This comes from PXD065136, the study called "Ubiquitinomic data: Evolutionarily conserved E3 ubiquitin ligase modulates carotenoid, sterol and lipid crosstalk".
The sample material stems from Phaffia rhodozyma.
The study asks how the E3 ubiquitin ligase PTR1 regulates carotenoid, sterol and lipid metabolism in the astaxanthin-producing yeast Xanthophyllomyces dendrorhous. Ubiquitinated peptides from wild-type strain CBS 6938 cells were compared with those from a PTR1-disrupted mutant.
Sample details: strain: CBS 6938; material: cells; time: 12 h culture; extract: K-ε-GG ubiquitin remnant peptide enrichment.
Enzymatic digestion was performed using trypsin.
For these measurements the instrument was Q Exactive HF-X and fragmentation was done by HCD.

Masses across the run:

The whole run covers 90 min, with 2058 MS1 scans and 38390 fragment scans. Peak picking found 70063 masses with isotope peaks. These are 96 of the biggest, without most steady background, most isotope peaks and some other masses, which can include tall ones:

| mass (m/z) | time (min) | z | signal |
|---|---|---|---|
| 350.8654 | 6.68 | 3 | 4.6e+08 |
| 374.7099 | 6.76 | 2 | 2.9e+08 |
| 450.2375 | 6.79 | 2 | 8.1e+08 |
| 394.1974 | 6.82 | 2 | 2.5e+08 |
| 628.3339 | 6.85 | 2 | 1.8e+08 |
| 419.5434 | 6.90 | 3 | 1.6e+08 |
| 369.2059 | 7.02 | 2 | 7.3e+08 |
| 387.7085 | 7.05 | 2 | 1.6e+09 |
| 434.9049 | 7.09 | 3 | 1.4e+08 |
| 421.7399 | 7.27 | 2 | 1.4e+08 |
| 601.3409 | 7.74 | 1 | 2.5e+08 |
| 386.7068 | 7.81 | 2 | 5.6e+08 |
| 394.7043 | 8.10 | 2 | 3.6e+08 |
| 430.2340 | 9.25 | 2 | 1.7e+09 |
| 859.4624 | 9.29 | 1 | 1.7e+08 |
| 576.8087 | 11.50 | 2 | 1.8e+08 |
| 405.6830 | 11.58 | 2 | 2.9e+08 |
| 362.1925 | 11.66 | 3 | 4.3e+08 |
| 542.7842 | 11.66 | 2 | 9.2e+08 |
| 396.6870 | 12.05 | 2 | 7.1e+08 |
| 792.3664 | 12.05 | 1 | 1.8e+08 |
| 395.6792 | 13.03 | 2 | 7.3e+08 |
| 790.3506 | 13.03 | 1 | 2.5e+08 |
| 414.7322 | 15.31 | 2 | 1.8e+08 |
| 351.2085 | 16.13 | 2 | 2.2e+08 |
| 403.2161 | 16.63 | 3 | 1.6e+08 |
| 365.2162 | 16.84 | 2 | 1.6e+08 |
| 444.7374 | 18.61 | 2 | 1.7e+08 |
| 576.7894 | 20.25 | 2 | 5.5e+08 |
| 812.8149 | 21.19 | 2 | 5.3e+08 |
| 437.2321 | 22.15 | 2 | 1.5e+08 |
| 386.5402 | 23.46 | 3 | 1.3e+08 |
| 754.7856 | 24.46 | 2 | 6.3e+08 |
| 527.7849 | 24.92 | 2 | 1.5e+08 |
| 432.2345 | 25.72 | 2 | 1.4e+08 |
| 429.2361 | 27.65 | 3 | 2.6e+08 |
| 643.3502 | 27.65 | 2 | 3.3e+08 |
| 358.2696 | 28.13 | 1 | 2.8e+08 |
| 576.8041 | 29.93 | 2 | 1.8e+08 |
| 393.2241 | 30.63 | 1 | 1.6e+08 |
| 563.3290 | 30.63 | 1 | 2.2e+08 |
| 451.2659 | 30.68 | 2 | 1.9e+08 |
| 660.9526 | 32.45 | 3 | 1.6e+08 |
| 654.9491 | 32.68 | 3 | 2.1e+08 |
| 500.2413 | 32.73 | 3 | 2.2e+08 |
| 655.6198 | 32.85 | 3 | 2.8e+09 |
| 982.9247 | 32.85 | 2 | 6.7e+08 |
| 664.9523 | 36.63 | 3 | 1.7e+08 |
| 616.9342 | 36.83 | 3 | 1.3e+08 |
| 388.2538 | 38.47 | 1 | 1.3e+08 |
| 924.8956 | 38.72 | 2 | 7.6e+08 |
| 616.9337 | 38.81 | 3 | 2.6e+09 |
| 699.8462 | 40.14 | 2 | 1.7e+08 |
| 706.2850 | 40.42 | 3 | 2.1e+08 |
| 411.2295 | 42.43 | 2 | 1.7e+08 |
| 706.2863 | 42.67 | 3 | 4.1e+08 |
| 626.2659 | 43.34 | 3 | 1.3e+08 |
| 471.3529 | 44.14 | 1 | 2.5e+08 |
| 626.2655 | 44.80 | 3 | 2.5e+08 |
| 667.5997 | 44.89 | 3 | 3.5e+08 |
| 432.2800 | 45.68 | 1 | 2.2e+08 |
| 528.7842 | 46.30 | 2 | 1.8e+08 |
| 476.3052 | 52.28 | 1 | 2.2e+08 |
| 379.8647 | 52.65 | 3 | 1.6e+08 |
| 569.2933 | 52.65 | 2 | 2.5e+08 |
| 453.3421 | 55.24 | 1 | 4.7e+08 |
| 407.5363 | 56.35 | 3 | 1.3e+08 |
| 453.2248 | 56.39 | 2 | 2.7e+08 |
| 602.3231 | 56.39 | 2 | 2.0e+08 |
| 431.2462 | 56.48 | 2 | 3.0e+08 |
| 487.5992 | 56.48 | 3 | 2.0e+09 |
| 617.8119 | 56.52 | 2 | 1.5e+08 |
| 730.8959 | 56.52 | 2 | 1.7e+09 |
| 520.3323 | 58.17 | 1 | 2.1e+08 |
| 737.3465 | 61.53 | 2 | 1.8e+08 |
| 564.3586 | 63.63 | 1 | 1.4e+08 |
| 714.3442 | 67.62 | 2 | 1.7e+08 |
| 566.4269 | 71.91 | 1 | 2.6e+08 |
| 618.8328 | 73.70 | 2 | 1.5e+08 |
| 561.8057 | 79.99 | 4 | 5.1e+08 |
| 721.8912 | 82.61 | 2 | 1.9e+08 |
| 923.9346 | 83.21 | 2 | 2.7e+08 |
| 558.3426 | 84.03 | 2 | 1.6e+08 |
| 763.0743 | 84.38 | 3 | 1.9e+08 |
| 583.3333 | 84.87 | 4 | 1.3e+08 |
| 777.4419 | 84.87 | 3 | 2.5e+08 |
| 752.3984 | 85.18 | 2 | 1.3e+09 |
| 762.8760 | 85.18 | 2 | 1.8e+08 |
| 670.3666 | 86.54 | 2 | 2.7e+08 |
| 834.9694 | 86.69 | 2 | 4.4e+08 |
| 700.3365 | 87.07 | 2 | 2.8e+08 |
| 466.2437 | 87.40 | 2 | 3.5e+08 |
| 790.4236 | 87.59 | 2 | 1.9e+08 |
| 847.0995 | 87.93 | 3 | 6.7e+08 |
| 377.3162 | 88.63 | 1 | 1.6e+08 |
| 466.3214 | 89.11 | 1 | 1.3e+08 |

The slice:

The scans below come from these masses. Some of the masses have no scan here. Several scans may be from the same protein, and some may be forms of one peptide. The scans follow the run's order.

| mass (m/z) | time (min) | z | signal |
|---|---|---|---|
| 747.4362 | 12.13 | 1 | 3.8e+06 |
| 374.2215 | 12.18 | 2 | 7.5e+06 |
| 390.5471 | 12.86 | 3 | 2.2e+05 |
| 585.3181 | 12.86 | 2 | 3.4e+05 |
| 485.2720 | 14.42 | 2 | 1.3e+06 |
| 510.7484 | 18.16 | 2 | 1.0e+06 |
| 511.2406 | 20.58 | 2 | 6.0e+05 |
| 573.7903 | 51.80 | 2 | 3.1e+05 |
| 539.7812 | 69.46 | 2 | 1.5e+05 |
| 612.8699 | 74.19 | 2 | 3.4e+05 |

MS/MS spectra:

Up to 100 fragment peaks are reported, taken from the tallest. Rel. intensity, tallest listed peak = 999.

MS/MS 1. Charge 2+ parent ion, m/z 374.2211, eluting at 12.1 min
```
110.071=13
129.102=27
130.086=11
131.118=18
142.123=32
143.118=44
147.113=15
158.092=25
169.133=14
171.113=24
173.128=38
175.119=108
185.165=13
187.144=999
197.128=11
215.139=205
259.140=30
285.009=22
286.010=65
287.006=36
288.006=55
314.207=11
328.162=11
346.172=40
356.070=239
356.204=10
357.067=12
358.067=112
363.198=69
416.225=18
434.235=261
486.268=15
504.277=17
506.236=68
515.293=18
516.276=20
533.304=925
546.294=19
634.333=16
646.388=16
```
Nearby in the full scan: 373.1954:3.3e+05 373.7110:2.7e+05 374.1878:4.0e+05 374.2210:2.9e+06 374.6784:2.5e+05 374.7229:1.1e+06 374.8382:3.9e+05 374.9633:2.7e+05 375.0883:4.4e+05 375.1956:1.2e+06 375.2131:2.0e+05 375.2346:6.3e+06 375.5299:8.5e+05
Assignments: {"143.118": "int. VA-CO", "158.092": "y1-NH3+", "171.113": "int. VA", "175.119": "y1+", "187.144": "a2+", "197.128": "b2-H2O+", "215.139": "b2+", "259.140": "y2-NH3+", "314.207": "b3+", "346.172": "y3-NH3+", "363.198": "y3+", "416.225": "y4-H2O+", "434.235": "y4+", "515.293": "y5-H2O+", "516.276": "y5-NH3+", "533.304": "y5+", "646.388": "y6+"}
Match: TIVASTR (0.99)
From: WD40/YVTN repeat-like-containing domain (A0A0F7SMG3, Phaffia rhodozyma)

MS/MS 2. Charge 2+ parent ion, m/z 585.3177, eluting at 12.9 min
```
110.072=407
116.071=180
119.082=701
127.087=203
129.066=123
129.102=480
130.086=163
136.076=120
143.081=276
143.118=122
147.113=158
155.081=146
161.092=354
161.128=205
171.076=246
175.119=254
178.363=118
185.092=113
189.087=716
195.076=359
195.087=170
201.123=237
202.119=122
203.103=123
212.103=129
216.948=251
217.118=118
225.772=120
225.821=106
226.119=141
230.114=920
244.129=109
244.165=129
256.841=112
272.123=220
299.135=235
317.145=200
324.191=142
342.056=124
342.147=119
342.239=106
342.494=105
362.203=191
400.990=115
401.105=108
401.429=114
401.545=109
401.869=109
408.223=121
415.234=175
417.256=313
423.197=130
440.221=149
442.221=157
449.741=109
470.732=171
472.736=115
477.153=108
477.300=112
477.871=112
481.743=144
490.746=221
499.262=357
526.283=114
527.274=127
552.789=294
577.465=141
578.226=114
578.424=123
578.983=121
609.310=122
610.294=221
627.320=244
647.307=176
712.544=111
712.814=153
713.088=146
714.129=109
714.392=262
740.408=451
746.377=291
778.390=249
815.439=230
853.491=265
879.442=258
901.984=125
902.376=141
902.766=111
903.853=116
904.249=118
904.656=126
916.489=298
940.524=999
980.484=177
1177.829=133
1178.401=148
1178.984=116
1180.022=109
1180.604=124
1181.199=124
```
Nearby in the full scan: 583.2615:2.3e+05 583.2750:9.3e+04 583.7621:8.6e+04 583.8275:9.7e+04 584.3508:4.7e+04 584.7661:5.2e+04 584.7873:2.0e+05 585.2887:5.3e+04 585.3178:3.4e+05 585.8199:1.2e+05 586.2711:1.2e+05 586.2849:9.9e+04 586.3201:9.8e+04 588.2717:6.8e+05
Assignments: {"110.072": "immonium H", "129.102": "y1-H2O+", "130.086": "y1-NH3+", "147.113": "y1+", "202.119": "a2+", "212.103": "b2-H2O+", "230.114": "b2+", "299.135": "b3-H2O+", "317.145": "b3+", "362.203": "y3+", "499.262": "y4+", "526.283": "b5-NH3+", "609.310": "y5-H2O+", "610.294": "y5-NH3+", "627.320": "y5+", "740.408": "y6+", "853.491": "y7+", "940.524": "y8+"}
Match: TQSLIQHNTK (0.99)
From: DNA mismatch repair protein-MLH1 family (A0A0F7SVS6, Phaffia rhodozyma)

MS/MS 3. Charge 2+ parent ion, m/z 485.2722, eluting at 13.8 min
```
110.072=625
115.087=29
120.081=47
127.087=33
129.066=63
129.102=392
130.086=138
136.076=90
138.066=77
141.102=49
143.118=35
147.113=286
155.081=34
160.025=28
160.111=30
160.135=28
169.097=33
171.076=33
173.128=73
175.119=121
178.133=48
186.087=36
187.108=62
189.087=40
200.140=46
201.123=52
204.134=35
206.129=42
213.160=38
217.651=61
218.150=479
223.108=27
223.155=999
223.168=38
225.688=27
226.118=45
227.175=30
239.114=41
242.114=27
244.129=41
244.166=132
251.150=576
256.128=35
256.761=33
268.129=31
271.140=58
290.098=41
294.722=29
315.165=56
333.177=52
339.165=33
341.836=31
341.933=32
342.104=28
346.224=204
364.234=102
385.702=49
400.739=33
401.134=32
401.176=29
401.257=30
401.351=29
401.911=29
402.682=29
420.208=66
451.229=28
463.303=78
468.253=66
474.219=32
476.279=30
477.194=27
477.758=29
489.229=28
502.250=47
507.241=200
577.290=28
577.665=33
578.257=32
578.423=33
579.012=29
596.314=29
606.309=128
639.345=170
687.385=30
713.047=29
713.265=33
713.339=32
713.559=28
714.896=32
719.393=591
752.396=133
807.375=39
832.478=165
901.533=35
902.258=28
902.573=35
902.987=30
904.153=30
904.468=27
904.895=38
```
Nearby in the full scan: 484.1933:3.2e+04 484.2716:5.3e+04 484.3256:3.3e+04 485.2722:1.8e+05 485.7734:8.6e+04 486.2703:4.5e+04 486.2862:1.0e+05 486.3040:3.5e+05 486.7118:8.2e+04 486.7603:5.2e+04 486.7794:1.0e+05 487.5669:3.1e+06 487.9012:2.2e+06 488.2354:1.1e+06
Assignments: {"110.072": "immonium H", "129.102": "y1-H2O+", "130.086": "y1-NH3+", "147.113": "y1+", "169.097": "int. VS-H2O", "187.108": "int. VS", "200.140": "y2-H2O+", "201.123": "y2-NH3+", "213.160": "int. LV", "218.150": "y2+", "223.155": "a2+", "227.175": "int. IL", "251.150": "b2+", "290.098": "int. SSD", "315.165": "y3-H2O+", "333.177": "y3+", "346.224": "b3-H2O+", "364.234": "b3+", "420.208": "y4+", "463.303": "b4+", "489.229": "y5-H2O+", "507.241": "y5+", "606.309": "y6+", "719.393": "y7+", "752.396": "b7+", "832.478": "y8+"}
Match: HILVSSDAK (0.99)
From: WD40/YVTN repeat-like-containing domain (A0A0F7SMG3, Phaffia rhodozyma)

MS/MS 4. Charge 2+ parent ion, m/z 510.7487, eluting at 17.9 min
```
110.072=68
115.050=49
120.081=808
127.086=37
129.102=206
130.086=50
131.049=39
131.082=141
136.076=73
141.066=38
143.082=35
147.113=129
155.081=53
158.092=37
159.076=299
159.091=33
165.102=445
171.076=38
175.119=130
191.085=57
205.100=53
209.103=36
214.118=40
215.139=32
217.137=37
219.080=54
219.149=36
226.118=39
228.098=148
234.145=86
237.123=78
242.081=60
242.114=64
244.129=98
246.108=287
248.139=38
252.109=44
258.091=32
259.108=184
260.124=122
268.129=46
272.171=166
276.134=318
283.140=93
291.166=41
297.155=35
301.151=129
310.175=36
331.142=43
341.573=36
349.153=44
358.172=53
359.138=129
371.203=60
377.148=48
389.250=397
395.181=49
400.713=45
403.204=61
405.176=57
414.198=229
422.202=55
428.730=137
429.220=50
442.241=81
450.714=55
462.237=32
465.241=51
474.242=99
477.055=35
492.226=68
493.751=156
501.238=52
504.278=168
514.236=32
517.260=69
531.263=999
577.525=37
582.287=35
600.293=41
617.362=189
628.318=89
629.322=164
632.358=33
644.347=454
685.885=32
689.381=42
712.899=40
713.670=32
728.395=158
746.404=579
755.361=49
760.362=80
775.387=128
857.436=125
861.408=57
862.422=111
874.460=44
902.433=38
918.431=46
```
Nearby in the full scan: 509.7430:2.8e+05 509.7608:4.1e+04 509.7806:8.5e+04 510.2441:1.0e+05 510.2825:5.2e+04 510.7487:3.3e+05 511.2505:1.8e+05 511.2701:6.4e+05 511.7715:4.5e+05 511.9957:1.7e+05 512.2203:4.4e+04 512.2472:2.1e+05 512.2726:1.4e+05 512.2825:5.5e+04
Assignments: {"131.082": "a2+", "141.066": "b2-H2O+", "158.092": "y1-NH3+", "159.076": "b2+", "175.119": "y1+", "228.098": "b3-H2O+", "246.108": "b3+", "349.153": "a4+", "359.138": "b4-H2O+", "377.148": "b4+", "403.204": "y4+", "474.242": "y5+", "514.236": "y6-NH3+", "531.263": "y6+", "644.347": "y7+", "775.387": "y8+", "862.422": "y9+"}
Match: TGSMIGANGGR (0.99)
From: Vacuolar protein sorting-associated protein 35 (A0A0F7SV75, Phaffia rhodozyma)
Probable second peptide in the scan: TGTMWAHSK (2+), giving y1+ 147.113, y2+ 234.145, b3+ 260.124, y3+ 371.203, y4+ 442.241, y5+ 628.318

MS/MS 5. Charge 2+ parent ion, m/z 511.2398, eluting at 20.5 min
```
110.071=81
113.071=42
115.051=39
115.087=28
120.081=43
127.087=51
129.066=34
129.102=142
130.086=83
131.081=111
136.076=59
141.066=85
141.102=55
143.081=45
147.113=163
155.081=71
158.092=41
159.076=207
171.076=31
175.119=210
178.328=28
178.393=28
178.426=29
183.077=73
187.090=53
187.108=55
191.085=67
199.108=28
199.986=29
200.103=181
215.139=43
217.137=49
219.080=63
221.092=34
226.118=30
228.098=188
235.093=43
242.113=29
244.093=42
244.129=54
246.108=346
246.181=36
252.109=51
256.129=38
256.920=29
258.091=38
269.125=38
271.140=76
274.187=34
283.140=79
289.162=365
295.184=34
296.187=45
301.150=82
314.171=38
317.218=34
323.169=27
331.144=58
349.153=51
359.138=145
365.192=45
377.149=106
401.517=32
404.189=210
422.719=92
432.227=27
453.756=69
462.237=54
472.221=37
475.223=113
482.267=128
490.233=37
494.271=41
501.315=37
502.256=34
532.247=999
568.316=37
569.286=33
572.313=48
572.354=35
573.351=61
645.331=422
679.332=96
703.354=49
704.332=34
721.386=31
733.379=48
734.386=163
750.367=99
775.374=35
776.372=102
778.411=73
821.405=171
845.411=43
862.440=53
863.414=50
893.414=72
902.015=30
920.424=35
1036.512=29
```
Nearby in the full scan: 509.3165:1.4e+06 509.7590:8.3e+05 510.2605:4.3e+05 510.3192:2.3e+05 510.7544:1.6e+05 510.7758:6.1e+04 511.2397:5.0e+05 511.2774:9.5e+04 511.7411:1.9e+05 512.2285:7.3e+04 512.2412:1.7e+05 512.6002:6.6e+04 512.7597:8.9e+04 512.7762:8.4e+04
Against scan 4, the neutral mass is about 0.98 Da heavier. Recurring here: scan 4's b2+, b3+, b4+ and y1+. Moved by the same mass: scan 4's y4+ to 404.189, y5+ to 475.223, y6+ to 532.247, y7+ to 645.331, y8+ to 776.372.
Assignments: {"115.051": "int. GG", "129.066": "int. GA", "131.081": "a2+", "141.066": "b2-H2O+", "158.092": "y1-NH3+", "159.076": "b2+", "175.119": "y1+", "191.085": "int. SM-CO", "219.080": "int. SM", "228.098": "b3-H2O+", "244.093": "int. GAN(deam)", "246.108": "b3+", "289.162": "y3+", "323.169": "y7++", "349.153": "a4+", "359.138": "b4-H2O+", "377.149": "b4+", "404.189": "y4+", "462.237": "a5+", "472.221": "b5-H2O+", "475.223": "y5+", "490.233": "b5+", "532.247": "y6+", "645.331": "y7+", "776.372": "y8+", "920.424": "y10+"}
Match: TGSMIGAN(deam)GGR (0.99)
From: Vacuolar protein sorting-associated protein 35 (A0A0F7SV75, Phaffia rhodozyma)

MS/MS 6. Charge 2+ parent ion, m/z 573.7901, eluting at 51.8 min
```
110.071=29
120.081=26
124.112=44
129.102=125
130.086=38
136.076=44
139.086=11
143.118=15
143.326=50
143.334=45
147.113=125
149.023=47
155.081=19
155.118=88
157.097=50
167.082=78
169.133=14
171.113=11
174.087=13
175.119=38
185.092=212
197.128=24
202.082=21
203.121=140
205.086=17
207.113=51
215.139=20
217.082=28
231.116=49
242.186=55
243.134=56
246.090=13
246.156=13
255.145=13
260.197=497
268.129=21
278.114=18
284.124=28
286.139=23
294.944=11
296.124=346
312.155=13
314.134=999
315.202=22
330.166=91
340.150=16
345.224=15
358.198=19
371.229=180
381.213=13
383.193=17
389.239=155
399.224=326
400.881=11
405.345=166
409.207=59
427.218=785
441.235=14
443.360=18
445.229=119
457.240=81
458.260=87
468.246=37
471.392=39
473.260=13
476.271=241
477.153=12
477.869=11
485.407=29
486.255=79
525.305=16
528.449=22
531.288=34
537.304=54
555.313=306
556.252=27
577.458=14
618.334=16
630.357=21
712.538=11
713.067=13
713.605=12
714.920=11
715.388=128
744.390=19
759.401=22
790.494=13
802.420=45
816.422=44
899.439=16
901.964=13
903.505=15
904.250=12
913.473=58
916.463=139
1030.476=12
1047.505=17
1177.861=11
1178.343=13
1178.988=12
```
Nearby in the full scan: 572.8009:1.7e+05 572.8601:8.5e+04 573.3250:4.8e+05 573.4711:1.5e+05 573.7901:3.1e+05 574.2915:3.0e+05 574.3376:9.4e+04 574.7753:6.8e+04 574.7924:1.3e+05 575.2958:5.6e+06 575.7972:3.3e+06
Assignments: {"175.119": "y1+", "203.121": "a2+", "231.116": "b2+", "246.156": "y2+", "345.224": "y3+", "358.198": "y6++", "618.334": "y5+", "715.388": "y6+", "802.420": "y7+", "899.439": "y8-NH3+", "916.463": "y8+", "1030.476": "y9-NH3+", "1047.505": "y9+"}
Match: VMNSPSWVAR (0.90)
From: WD40/YVTN repeat-like-containing domain (A0A0F7SMG3, Phaffia rhodozyma)

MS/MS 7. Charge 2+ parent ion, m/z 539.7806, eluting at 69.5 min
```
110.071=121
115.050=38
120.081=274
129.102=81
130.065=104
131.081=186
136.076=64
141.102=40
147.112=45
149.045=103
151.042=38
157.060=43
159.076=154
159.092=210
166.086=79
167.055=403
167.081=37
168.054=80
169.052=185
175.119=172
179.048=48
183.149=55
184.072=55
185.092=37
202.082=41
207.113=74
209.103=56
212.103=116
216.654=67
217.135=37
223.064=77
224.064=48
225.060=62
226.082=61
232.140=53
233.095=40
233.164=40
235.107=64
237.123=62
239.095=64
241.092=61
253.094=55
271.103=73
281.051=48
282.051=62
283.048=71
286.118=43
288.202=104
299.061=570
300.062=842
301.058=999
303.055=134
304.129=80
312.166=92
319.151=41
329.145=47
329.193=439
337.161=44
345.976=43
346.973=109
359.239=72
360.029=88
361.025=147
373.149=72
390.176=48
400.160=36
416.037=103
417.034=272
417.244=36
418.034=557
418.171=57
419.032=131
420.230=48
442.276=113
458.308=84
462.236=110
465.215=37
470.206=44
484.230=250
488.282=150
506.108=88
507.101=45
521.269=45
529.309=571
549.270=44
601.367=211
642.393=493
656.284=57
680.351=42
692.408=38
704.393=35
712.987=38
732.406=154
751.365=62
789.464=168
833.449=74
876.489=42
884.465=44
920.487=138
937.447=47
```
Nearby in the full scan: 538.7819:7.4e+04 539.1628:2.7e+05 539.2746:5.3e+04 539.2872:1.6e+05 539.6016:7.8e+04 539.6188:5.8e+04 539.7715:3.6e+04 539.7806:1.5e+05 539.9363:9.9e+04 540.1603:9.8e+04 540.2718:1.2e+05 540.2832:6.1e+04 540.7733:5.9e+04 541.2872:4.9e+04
Assignments: {"131.081": "a2+", "159.076": "b2+", "175.119": "y1+", "288.202": "y2+", "329.145": "b4-H2O+", "417.244": "y3+", "488.282": "y4+", "601.367": "y5+", "732.406": "y6+", "833.449": "y7+", "920.487": "y8+"}
Match: SASTMLAELR (0.90)
From: Vacuolar protein sorting-associated protein 35 (A0A0F7SV75, Phaffia rhodozyma)
Probable second peptide in the scan: GGSSFLSIPGR (2+), giving b2+ 115.050, b3+ 202.082, y2+ 232.140, y3+ 329.193, y4+ 442.276, y5+ 529.309, b6+ 549.270, y6+ 642.393, y7+ 789.464, y8+ 876.489

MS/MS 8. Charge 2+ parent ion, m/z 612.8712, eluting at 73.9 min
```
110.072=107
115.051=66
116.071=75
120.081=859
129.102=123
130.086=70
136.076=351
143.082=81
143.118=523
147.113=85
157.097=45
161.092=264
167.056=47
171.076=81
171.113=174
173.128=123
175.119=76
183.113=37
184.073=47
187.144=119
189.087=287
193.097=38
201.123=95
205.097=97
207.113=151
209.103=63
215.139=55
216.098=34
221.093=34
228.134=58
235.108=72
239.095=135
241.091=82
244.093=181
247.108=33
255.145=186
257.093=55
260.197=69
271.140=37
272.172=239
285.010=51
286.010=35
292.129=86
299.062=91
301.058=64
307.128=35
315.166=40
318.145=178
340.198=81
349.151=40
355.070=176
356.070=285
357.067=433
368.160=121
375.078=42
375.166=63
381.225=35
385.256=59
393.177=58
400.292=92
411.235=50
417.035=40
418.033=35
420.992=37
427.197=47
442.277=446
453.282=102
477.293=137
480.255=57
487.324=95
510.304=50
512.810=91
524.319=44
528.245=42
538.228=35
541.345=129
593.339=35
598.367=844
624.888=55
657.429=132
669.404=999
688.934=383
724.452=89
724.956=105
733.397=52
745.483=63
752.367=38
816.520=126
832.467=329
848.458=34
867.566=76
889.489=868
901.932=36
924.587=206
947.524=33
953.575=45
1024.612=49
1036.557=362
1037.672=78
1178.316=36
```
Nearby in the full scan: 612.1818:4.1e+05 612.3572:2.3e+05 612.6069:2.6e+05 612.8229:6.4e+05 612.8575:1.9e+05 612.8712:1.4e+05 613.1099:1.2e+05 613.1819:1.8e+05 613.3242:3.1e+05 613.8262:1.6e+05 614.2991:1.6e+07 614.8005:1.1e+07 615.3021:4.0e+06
Assignments: {"110.072": "immonium H", "129.102": "y1-H2O+", "130.086": "y1-NH3+", "147.113": "y1+", "173.128": "a2+", "183.113": "b2-H2O+", "201.123": "b2+", "260.197": "y2+", "477.293": "y9++", "480.255": "b5+", "512.810": "y10++", "593.339": "b6+", "745.483": "y7+", "816.520": "y8+", "848.458": "b9-H2O+", "947.524": "b10-H2O+", "953.575": "y9+", "1024.612": "y10+"}
Match: SIAHAIVSSVLK (0.90)
From: Vacuolar protein sorting-associated protein 35 (A0A0F7SV75, Phaffia rhodozyma)

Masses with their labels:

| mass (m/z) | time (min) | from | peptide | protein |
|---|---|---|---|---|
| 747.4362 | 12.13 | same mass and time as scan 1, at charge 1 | TIVASTR | WD40/YVTN repeat-like-containing domain (A0A0F7SMG3) |
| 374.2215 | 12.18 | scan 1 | TIVASTR | WD40/YVTN repeat-like-containing domain (A0A0F7SMG3) |
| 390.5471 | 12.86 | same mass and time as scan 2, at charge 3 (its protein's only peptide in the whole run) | TQSLIQHNTK | DNA mismatch repair protein-MLH1 family (A0A0F7SVS6) (rests on one peptide) |
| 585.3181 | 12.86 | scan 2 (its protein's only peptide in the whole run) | TQSLIQHNTK | DNA mismatch repair protein-MLH1 family (A0A0F7SVS6) (rests on one peptide) |
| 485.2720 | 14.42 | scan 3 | HILVSSDAK | WD40/YVTN repeat-like-containing domain (A0A0F7SMG3) |
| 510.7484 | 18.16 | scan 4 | TGSMIGANGGR | Vacuolar protein sorting-associated protein 35 (A0A0F7SV75) |
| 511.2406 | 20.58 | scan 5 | TGSMIGAN(deam)GGR | Vacuolar protein sorting-associated protein 35 (A0A0F7SV75) |
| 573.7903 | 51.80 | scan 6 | VMNSPSWVAR | WD40/YVTN repeat-like-containing domain (A0A0F7SMG3) |
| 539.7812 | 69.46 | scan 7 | SASTMLAELR | Vacuolar protein sorting-associated protein 35 (A0A0F7SV75) |
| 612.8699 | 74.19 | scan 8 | SIAHAIVSSVLK | Vacuolar protein sorting-associated protein 35 (A0A0F7SV75) |

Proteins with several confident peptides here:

- Scans 1, 3 and 6: 3 peptides of WD40/YVTN repeat-like-containing domain (A0A0F7SMG3, Phaffia rhodozyma). These scans cover residues 40-49, 212-220 and 282-288 of its 376 residues.
- Scans 4, 5, 7 and 8: 3 peptides of Vacuolar protein sorting-associated protein 35 (A0A0F7SV75, Phaffia rhodozyma). These scans cover residues 42-51, 528-539 and 574-584 of its 967 residues.